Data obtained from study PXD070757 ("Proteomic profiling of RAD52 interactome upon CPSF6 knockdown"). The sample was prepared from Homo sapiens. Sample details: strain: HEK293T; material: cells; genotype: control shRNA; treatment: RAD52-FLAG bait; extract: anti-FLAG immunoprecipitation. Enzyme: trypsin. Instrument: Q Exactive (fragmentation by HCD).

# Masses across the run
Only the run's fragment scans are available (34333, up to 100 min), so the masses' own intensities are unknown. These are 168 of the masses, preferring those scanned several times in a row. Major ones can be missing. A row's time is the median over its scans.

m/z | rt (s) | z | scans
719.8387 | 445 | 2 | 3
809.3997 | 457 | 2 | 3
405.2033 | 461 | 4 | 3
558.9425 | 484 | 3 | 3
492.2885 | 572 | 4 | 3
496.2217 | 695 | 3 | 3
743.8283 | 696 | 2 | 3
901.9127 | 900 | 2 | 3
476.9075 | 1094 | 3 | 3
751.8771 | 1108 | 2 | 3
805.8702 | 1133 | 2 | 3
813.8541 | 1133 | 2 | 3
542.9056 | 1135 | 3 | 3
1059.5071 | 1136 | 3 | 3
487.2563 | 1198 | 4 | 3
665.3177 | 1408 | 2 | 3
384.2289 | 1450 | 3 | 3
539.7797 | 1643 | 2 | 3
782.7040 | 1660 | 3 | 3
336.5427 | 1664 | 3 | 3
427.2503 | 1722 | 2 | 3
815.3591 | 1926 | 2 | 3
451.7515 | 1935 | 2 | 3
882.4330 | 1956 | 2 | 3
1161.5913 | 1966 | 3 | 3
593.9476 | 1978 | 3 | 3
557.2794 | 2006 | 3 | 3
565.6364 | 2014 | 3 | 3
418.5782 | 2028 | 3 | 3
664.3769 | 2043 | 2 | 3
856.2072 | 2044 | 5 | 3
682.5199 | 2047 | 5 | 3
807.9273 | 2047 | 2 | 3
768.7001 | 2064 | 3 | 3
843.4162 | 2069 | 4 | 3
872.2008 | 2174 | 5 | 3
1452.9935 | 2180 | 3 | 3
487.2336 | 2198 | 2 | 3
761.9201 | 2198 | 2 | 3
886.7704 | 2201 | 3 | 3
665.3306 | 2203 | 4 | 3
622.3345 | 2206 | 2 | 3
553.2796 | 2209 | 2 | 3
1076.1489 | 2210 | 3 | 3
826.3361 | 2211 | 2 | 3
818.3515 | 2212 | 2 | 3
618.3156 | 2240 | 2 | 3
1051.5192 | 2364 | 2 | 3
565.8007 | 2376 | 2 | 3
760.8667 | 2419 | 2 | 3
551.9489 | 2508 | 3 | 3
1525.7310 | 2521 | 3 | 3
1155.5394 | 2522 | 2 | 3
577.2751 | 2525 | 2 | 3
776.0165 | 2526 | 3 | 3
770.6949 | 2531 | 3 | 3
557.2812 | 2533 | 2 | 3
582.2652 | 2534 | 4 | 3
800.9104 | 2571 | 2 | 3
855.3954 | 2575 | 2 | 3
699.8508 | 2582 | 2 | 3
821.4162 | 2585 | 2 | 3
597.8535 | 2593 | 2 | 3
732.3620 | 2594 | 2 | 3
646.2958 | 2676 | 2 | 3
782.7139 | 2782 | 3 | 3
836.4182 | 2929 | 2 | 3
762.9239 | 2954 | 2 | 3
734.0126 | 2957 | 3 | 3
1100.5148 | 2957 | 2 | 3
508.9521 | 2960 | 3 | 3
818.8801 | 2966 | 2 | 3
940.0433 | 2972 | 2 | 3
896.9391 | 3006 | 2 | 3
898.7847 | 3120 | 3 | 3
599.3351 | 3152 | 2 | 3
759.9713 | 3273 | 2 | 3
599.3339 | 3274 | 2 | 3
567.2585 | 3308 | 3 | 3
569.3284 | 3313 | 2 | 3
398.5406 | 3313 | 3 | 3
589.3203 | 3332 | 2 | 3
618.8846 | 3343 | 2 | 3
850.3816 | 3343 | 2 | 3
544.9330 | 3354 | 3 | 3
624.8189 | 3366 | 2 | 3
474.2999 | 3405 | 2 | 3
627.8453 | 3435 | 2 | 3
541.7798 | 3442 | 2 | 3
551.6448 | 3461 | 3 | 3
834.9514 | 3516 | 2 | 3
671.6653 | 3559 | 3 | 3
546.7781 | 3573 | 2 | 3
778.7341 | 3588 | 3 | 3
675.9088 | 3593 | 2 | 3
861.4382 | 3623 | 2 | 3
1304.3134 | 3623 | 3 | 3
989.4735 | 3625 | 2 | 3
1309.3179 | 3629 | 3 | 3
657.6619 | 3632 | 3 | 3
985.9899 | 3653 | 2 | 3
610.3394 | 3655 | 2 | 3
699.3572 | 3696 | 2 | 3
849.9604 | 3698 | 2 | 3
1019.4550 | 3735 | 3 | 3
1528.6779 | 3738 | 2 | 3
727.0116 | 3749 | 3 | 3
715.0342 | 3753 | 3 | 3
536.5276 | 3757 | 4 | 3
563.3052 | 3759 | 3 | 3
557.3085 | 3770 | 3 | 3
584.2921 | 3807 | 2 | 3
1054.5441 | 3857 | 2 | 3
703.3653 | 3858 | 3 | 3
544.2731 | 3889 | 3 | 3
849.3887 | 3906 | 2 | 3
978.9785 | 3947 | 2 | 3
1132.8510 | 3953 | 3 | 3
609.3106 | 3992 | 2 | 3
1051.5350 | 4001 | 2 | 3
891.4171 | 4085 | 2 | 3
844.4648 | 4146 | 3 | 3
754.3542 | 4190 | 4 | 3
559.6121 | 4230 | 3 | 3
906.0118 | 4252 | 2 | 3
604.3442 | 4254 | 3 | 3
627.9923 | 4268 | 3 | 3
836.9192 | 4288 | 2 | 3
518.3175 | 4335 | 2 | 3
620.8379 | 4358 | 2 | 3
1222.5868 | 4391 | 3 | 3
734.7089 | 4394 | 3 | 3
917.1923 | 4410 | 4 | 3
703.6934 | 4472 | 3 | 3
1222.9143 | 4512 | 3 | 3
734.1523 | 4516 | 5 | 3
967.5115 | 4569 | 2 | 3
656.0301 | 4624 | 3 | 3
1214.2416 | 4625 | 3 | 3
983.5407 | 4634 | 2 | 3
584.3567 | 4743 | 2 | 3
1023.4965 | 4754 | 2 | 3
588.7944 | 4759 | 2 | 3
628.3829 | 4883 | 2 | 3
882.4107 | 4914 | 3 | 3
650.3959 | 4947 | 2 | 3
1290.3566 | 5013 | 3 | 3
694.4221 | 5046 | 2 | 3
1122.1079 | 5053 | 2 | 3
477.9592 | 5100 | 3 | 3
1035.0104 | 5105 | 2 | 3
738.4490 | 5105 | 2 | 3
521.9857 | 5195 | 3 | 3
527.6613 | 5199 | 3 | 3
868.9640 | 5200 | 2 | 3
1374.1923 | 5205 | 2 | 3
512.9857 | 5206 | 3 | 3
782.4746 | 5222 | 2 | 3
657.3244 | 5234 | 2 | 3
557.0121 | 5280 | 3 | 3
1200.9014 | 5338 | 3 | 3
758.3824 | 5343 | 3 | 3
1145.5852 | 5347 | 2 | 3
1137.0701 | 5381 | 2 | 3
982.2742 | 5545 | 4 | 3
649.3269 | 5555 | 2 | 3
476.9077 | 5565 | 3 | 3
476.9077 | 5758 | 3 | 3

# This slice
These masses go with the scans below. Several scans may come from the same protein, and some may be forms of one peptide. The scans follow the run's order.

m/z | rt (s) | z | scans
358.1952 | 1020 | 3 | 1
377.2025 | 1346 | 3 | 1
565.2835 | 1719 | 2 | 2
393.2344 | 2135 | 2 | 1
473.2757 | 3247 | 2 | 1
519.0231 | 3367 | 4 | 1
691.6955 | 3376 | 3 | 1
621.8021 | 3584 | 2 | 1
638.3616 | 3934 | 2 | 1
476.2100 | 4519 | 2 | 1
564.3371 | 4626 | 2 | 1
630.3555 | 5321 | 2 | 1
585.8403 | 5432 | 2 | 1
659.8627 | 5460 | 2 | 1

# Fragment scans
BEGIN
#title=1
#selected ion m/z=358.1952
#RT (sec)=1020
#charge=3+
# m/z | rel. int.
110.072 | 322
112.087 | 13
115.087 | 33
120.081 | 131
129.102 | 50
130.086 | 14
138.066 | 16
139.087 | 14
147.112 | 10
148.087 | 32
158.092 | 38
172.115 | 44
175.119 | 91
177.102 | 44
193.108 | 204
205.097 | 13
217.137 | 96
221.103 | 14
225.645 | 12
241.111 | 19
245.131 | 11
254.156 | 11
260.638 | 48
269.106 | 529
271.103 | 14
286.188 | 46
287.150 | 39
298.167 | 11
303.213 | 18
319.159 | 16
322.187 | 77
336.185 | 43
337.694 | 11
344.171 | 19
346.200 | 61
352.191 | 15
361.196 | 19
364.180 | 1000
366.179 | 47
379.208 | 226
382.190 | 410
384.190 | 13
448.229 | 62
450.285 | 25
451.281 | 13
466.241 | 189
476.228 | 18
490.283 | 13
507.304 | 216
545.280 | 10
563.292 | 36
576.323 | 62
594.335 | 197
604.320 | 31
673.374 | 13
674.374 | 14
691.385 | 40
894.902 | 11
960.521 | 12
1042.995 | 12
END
Peak identities: {"110.072": "immonium H", "112.087": "immonium R-NH3", "120.081": "immonium F", "129.102": "y1-H2O", "130.086": "y1-NH3", "147.112": "y1", "177.102": "int(GF-CO)", "205.097": "int(GF)", "217.137": "int(ML-CO)", "225.645": "y3++", "241.111": "a2", "245.131": "int(ML)", "254.156": "y4++", "269.106": "b2", "286.188": "y2-NH3", "303.213": "y2", "346.200": "y6++", "352.191": "parent-H2O+++", "361.196": "int(GFR)", "364.180": "b3-H2O", "382.190": "b3", "448.229": "int(SGFR)", "450.285": "y3", "490.283": "y4-NH3", "507.304": "y4", "545.280": "int(PSGFR)", "576.323": "y5-H2O", "594.335": "y5", "673.374": "y6-H2O", "691.385": "y6"}
Assignment: HMLPSGFRK
Confidence: 99%

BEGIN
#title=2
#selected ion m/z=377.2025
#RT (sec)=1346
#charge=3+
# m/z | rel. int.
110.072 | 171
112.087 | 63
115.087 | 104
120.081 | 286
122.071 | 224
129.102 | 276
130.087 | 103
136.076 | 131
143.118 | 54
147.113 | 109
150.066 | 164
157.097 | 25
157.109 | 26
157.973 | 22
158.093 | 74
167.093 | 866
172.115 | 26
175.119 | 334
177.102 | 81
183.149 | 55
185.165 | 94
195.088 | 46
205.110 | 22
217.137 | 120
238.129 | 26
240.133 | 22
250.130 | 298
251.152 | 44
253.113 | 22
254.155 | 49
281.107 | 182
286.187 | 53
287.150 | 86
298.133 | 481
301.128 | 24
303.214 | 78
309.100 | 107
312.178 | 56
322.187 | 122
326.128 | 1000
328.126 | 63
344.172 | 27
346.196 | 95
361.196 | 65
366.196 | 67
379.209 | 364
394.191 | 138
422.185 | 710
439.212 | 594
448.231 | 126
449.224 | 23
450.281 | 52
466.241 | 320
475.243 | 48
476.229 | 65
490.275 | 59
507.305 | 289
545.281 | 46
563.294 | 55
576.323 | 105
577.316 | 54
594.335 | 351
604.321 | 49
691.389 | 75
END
Compared with scan 1, this peptide measures about 57.02 Da heavier. Recurring here: scan 1's y1, y2, y3, y4, y4++, y5, y6 and y6++. Moved by the same mass: scan 1's b2 to 326.128, b3 to 439.212.
Peak identities: {"110.072": "immonium H", "112.087": "immonium R-NH3", "120.081": "immonium F", "129.102": "y1-H2O", "130.087": "y1-NH3", "147.113": "y1", "167.093": "a1", "195.088": "b1", "254.155": "y4++", "286.187": "y2-NH3", "298.133": "a2", "303.214": "y2", "326.128": "b2", "346.196": "y6++", "361.196": "int(GFR)", "439.212": "b3", "448.231": "int(SGFR)", "450.281": "y3", "490.275": "y4-NH3", "507.305": "y4", "545.281": "int(PSGFR)", "576.323": "y5-H2O", "594.335": "y5", "691.389": "y6"}
Assignment: [+57.0215]-HMLPSGFRK
Confidence: 70%
Next best: H[+57.0215]MLPSGFRK (prob. 20%)
The peaks do not settle the modification site.

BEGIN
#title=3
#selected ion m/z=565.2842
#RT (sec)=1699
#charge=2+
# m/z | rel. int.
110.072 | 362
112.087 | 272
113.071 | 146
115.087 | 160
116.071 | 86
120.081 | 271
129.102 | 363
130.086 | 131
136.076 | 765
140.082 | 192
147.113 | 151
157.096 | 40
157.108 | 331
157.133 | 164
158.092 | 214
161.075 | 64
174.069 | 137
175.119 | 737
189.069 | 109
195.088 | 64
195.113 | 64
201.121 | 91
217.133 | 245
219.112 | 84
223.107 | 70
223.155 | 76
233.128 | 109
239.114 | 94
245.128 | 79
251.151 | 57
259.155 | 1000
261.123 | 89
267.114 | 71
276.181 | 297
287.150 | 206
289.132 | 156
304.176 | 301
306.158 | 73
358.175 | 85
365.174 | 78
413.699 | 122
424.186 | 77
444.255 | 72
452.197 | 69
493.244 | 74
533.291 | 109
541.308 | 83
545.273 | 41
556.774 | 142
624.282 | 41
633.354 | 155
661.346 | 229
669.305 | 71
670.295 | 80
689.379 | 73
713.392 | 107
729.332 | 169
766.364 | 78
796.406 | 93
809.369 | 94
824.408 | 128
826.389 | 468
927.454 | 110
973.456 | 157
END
Peak identities: {"112.087": "immonium R-NH3", "120.081": "immonium F", "136.076": "immonium Y", "157.108": "y1-H2O", "158.092": "y1-NH3", "175.119": "y1", "195.113": "int(PP)", "217.133": "int(FP-CO)", "233.128": "int(PY-CO)", "245.128": "int(FP)", "261.123": "int(PY)", "276.181": "a2", "287.150": "b2-NH3", "289.132": "y2-NH3", "304.176": "b2", "306.158": "y2", "358.175": "int(PPY)", "365.174": "y5++", "413.699": "y6++", "424.186": "int(PYY)", "452.197": "y3-NH3", "556.774": "parent-NH3++", "633.354": "a5", "661.346": "b5", "729.332": "y5", "809.369": "y6-NH3", "824.408": "b6", "826.389": "y6", "973.456": "y7"}
Assignment: RFPPYYMR
Confidence: 99%

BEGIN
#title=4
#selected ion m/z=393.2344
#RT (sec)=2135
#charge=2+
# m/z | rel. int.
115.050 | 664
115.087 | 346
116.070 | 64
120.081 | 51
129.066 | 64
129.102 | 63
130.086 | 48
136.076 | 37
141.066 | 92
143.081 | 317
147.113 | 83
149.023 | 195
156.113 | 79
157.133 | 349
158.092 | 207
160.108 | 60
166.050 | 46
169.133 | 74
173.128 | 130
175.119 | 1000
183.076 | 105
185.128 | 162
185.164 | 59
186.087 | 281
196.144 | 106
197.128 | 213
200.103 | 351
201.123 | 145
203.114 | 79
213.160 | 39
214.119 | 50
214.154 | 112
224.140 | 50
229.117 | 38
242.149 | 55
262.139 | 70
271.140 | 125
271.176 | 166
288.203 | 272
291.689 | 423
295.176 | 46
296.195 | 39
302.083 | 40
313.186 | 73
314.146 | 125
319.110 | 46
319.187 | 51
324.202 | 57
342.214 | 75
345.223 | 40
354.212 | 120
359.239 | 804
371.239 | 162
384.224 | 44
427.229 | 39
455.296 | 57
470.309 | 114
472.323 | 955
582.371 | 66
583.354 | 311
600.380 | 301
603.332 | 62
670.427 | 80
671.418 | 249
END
Peak identities: {"115.050": "b1", "157.133": "int(LA-CO)", "158.092": "a2", "175.119": "y1", "185.128": "int(LA)", "186.087": "b2", "200.103": "int(AQ)", "214.154": "int(QL-CO)", "242.149": "int(QL)", "271.176": "y2-NH3", "288.203": "y2", "313.186": "int(AQL)", "314.146": "b3", "342.214": "y3-NH3", "359.239": "y3", "384.224": "int(AQLA)", "427.229": "b4", "455.296": "y4-NH3", "472.323": "y4", "583.354": "y5-NH3", "600.380": "y5", "671.418": "y6"}
Assignment: [+43.0058]-AAQLAIR
Confidence: 90%

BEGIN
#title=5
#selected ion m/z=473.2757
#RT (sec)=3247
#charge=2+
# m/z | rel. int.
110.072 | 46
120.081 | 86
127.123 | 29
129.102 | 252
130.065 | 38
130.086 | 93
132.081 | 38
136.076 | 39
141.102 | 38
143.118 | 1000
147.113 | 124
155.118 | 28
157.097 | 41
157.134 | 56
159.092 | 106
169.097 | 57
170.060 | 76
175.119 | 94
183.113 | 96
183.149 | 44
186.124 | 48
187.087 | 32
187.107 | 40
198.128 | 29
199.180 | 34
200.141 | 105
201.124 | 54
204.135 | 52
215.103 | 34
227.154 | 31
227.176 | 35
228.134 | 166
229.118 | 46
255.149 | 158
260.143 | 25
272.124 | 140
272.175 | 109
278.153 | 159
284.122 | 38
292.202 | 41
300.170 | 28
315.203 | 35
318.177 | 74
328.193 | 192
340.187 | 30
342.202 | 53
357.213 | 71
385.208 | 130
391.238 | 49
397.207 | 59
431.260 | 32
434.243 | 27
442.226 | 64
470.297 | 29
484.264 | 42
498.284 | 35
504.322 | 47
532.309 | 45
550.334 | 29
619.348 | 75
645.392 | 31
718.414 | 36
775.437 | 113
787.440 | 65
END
Peak identities: {"129.102": "y1-H2O", "130.086": "y1-NH3", "143.118": "a1", "147.113": "y1", "200.141": "a2", "228.134": "b2", "260.143": "y2-H2O", "272.124": "int(GVD)", "278.153": "y2", "342.202": "int(DLI)", "385.208": "int(GVDL)", "391.238": "y3", "442.226": "b4", "504.322": "y4", "619.348": "y5", "718.414": "y6", "775.437": "y7"}
Assignment: [+57.0215]-IGVDLIMK
Confidence: 90%

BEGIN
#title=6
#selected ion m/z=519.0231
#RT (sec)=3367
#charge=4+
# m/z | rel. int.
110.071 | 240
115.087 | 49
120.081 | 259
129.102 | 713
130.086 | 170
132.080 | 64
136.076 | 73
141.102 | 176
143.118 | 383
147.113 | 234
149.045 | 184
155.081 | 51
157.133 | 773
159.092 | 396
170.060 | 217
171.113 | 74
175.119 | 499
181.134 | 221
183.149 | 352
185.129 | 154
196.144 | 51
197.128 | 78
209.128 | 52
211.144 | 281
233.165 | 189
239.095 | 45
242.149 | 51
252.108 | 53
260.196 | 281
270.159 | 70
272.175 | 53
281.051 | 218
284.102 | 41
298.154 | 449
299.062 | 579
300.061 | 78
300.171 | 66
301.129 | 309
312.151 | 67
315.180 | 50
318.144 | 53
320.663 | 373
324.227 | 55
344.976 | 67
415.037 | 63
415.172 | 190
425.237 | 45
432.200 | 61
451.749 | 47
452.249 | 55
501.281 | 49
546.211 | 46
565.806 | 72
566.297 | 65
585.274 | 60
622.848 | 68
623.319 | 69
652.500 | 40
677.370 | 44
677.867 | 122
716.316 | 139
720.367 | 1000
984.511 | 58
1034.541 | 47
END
Peak identities: {"110.071": "immonium H", "136.076": "immonium Y", "143.118": "a2", "159.092": "immonium W", "171.113": "b2", "175.119": "y1", "318.144": "int(PGY)", "324.227": "int(PLI)", "415.172": "int(YHN)", "546.211": "int(YHNM)", "565.806": "y9-NH3++", "566.297": "y4", "585.274": "b5", "623.319": "y5", "677.370": "b11++", "716.316": "b6", "720.367": "y6", "1034.541": "y8"}
Assignment: AVYHNMPLIWKPGYLDR
Confidence: 99%

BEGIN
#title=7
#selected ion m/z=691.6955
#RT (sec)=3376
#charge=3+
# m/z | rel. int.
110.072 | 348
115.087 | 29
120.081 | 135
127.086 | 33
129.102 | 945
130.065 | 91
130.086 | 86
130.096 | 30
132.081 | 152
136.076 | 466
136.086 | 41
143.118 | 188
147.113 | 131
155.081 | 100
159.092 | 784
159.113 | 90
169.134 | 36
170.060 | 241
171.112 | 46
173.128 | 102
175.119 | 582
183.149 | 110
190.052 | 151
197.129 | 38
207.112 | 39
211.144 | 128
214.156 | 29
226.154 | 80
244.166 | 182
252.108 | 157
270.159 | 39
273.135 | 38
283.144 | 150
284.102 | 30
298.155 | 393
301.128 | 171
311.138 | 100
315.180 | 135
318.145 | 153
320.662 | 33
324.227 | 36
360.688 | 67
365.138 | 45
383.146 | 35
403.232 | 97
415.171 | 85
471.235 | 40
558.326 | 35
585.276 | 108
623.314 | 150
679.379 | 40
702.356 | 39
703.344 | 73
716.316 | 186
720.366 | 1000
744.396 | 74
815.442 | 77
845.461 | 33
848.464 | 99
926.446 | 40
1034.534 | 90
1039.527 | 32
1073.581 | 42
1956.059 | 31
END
The same neutral mass as scan 6, at another charge and at about the same time. The peaks in common include that scan's b2, b5, b6, y1, y5, y6 and y8.
Peak identities: {"110.072": "immonium H", "127.086": "int(PG-CO)", "136.076": "immonium Y", "143.118": "a2", "155.081": "int(PG)", "159.092": "immonium W", "171.112": "b2", "175.119": "y1", "183.149": "int(PL-CO)", "211.144": "int(PL)", "226.154": "int(KP)", "252.108": "int(HN)", "273.135": "int(YH-CO)", "301.128": "int(YH)", "315.180": "int(WK)", "318.145": "int(PGY)", "324.227": "int(PLI)", "360.688": "y6++", "383.146": "int(HNM)", "403.232": "y3", "415.171": "int(YHN)", "471.235": "b4", "585.276": "b5", "623.314": "y5", "679.379": "y11++", "702.356": "y6-H2O", "703.344": "y6-NH3", "716.316": "b6", "720.366": "y6", "848.464": "y7", "926.446": "b8", "1034.534": "y8", "1039.527": "b9"}
Assignment: AVYHNMPLIWKPGYLDR
Confidence: 99%

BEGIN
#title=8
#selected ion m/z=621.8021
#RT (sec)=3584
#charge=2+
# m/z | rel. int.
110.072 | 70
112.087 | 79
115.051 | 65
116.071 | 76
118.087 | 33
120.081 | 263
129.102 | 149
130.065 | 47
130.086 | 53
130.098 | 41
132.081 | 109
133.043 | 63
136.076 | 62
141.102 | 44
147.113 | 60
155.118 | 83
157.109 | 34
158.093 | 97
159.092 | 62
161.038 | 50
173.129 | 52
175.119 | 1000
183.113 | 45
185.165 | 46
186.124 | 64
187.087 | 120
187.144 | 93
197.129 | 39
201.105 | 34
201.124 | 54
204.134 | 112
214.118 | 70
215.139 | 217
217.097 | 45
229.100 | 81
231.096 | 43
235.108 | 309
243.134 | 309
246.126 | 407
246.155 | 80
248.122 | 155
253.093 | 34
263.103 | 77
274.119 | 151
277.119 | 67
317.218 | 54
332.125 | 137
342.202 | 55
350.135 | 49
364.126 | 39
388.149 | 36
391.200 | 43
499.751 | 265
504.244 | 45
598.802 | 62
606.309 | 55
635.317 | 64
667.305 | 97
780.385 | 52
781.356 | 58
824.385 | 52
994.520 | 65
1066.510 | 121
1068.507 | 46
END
Peak identities: {"112.087": "immonium R-NH3", "120.081": "immonium F", "136.076": "immonium Y", "157.109": "y1-H2O", "158.093": "y1-NH3", "175.119": "y1", "235.108": "a2", "246.155": "y2", "263.103": "b2", "332.125": "b3-H2O", "350.135": "b3", "504.244": "y4", "667.305": "y5", "780.385": "y6"}
Assignment: DFSLLYEEAR
Confidence: 99%

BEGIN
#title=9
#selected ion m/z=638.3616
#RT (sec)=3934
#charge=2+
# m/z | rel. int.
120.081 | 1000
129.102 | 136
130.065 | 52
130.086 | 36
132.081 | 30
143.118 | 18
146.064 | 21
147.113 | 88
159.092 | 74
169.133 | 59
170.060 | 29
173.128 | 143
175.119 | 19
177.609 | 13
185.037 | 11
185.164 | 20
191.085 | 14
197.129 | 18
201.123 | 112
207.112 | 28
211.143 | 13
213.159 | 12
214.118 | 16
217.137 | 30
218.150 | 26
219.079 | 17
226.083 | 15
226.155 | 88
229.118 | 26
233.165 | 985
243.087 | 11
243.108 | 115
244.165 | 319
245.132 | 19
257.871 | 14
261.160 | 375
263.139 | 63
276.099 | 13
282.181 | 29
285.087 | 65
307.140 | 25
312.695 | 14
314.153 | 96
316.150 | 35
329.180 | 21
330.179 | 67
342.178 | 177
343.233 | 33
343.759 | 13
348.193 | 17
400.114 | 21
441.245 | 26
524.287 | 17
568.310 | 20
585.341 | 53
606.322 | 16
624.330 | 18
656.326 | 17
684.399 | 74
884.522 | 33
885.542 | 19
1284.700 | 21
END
Peak identities: {"120.081": "immonium F", "129.102": "y1-H2O", "130.086": "y1-NH3", "147.113": "y1", "169.133": "int(VP-CO)", "173.128": "int(SL-CO)", "185.164": "int(LV-CO)", "191.085": "int(MS-CO)", "197.129": "int(VP)", "201.123": "int(SL)", "213.159": "int(LV)", "214.118": "int(VN)", "217.137": "int(LM-CO)", "219.079": "int(MS)", "226.155": "y2-H2O", "233.165": "a2", "243.108": "int(NQ)", "244.165": "y2", "245.132": "int(LM)", "261.160": "b2", "342.178": "int(VNQ)", "343.233": "y3", "441.245": "int(VNQV)", "568.310": "y5-NH3", "585.341": "y5", "684.399": "y6", "884.522": "y8"}
Assignment: FLMSLVNQVPK
Confidence: 99%

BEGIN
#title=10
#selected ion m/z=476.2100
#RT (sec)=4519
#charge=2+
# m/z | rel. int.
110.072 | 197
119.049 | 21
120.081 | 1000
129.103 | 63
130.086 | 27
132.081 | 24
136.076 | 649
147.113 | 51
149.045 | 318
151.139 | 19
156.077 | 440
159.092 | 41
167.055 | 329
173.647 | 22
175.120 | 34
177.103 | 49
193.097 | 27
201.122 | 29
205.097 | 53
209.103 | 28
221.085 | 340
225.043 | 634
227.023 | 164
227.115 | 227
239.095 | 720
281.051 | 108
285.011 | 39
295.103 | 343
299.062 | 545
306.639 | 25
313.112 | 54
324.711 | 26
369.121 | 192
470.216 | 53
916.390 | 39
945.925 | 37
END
Peak identities: -
Assignment: unknown

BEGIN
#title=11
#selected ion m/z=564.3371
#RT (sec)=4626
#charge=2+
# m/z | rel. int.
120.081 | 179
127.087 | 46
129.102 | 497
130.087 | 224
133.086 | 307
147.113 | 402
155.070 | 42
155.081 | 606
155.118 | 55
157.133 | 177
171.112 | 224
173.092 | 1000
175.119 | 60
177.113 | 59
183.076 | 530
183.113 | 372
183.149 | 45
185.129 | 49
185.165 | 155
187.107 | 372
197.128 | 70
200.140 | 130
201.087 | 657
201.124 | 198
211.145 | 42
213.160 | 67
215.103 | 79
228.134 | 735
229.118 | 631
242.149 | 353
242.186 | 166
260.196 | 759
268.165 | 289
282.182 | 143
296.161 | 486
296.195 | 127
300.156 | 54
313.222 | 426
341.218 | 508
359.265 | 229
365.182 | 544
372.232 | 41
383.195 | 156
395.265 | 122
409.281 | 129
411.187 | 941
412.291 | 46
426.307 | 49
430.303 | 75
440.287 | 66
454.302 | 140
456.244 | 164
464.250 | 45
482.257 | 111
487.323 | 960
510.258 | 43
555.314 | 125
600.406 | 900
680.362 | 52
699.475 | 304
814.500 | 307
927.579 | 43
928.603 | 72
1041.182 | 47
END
Peak identities: {"129.102": "y1-H2O", "130.087": "y1-NH3", "147.113": "y1", "157.133": "int(AL-CO)", "171.112": "int(LG)", "173.092": "a2", "183.076": "b2-H2O", "185.129": "int(AL)", "185.165": "int(VL-CO)", "187.107": "int(DV-CO)", "201.087": "b2", "201.124": "int(LD-CO)", "213.160": "int(VL)", "215.103": "int(DV)", "228.134": "int(GAV)", "229.118": "int(LD)", "242.149": "int(LGA)", "242.186": "y2-H2O", "260.196": "y2", "296.161": "b3-H2O", "300.156": "int(ALD)", "341.218": "int(VLGA)", "359.265": "y3", "411.187": "b4-H2O", "412.291": "y4-H2O", "430.303": "y4", "487.323": "y5", "510.258": "b5-H2O", "600.406": "y6", "680.362": "b7-H2O", "699.475": "y7", "814.500": "y8", "927.579": "y9"}
Assignment: EALDVLGAVLK
Confidence: 99%

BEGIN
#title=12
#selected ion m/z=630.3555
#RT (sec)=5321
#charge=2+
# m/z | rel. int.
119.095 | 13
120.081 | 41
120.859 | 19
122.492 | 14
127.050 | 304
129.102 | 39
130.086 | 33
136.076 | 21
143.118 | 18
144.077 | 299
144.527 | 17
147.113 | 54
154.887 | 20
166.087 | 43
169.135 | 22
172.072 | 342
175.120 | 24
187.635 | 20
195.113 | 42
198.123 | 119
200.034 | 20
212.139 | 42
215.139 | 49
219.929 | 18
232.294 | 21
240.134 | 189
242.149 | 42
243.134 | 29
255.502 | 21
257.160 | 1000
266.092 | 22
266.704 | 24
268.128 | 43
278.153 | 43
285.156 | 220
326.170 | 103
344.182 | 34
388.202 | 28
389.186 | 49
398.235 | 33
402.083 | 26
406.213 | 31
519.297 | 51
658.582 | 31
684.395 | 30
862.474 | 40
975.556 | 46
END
Peak identities: {"129.102": "y1-H2O", "130.086": "y1-NH3", "144.077": "a1", "147.113": "y1", "172.072": "b1", "215.139": "int(TL)", "242.149": "int(LQ)", "243.134": "int(LE)", "257.160": "a2", "268.128": "b2-NH3", "278.153": "y2", "285.156": "b2", "326.170": "int(LET-H2O)", "344.182": "int(LET)", "388.202": "y3-H2O", "389.186": "y3-NH3", "398.235": "b3", "406.213": "y3", "519.297": "y4", "862.474": "y7", "975.556": "y8"}
Assignment: [+57.0215]-NILETLLQMK
Confidence: 90%

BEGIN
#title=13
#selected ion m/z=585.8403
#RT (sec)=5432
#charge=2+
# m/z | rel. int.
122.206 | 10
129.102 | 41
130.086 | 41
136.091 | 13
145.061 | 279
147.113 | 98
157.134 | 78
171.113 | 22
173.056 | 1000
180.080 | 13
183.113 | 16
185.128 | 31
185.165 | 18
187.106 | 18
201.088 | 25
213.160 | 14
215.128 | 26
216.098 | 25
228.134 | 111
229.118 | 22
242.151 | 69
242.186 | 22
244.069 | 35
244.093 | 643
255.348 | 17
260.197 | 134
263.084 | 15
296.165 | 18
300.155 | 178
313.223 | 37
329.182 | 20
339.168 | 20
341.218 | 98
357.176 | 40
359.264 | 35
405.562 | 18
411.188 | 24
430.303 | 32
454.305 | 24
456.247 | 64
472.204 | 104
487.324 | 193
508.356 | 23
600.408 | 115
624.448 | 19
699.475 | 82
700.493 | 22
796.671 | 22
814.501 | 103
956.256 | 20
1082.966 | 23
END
Relative to scan 11, this peptide measures about 43.01 Da heavier. The peaks in common include that scan's y1, y2, y3, y4, y5, y6, y7 and y8. Shifted by that mass: scan 11's b2 to 244.093.
Peak identities: {"129.102": "y1-H2O", "130.086": "y1-NH3", "145.061": "a1", "147.113": "y1", "157.134": "int(AL-CO)", "171.113": "int(LG)", "173.056": "b1", "185.128": "int(AL)", "185.165": "int(VL-CO)", "213.160": "int(VL)", "216.098": "a2", "228.134": "int(GAV)", "229.118": "int(LD)", "242.151": "int(LGA)", "242.186": "y2-H2O", "244.093": "b2", "260.197": "y2", "300.155": "int(ALD)", "329.182": "a3", "339.168": "b3-H2O", "341.218": "int(VLGA)", "357.176": "b3", "359.264": "y3", "430.303": "y4", "472.204": "b4", "487.324": "y5", "600.408": "y6", "699.475": "y7", "814.501": "y8"}
Assignment: [+43.0058]-EALDVLGAVLK
Confidence: 90%

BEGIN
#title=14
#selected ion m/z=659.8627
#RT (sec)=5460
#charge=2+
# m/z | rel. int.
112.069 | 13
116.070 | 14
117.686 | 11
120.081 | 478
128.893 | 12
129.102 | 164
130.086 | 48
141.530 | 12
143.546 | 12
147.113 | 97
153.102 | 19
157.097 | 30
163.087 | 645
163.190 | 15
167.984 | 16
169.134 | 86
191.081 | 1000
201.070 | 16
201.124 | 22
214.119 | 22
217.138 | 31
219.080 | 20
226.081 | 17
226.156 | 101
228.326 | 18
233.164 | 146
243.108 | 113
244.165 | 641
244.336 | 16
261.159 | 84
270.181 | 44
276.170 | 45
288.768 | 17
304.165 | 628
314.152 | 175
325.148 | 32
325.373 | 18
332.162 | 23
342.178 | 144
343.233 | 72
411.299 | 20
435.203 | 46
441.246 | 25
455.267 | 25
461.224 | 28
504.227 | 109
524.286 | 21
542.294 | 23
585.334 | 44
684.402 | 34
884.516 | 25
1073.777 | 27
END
Compared with scan 9, this peptide measures about 43.00 Da heavier. Shared peaks include that scan's y1, y2, y3, y5, y6 and y8. Shifted by that mass: scan 9's b2 to 304.165.
Peak identities: {"120.081": "immonium F", "129.102": "y1-H2O", "130.086": "y1-NH3", "147.113": "y1", "163.087": "a1", "191.081": "b1", "201.070": "int(MS-H2O)", "201.124": "int(SL)", "214.119": "int(VN)", "219.080": "int(MS)", "226.156": "y2-H2O", "243.108": "int(NQ)", "244.165": "y2", "276.170": "a2", "304.165": "b2", "314.152": "int(LMS-H2O)", "332.162": "int(LMS)", "342.178": "int(VNQ)", "343.233": "y3", "435.203": "b3", "441.246": "int(VNQV)", "504.227": "b4-H2O", "585.334": "y5", "684.402": "y6", "884.516": "y8"}
Assignment: [+43.0058]-FLMSLVNQVPK
Confidence: 90%

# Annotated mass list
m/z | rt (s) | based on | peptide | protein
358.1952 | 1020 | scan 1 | HMLPSGFRK | RPL32
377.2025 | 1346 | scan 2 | [+57.0215]-HMLPSGFRK (site uncertain) | RPL32
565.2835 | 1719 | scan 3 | RFPPYYMR | YBX1
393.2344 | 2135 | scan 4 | [+43.0058]-AAQLAIR | RPL32
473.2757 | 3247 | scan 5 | [+57.0215]-IGVDLIMK | EIF3F
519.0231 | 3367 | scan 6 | AVYHNMPLIWKPGYLDR | MRPS27
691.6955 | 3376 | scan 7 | AVYHNMPLIWKPGYLDR | MRPS27
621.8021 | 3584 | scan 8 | DFSLLYEEAR | KCTD15
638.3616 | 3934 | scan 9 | FLMSLVNQVPK | EIF3F
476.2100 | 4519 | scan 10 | no label | -
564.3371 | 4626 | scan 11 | EALDVLGAVLK | MRPS27
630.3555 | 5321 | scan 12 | [+57.0215]-NILETLLQMK | MRPS35
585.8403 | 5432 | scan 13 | [+43.0058]-EALDVLGAVLK | MRPS27
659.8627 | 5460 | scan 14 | [+43.0058]-FLMSLVNQVPK | EIF3F

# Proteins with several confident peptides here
- Scans 1, 2 and 4: 2 peptides of Large ribosomal subunit protein eL32 (RPL32, P62910). These scans cover residues 68-76 and 115-121 of its 135 residues.
- Scans 5, 9 and 14: 2 peptides of Eukaryotic translation initiation factor 3 subunit F (EIF3F, O00303). These scans cover residues 247-254 and 307-317 of its 357 residues.
- Scans 6, 7, 11 and 13: 2 peptides of Small ribosomal subunit protein mS27 (MRPS27, Q92552). These scans cover residues 242-258 and 278-288 of its 414 residues.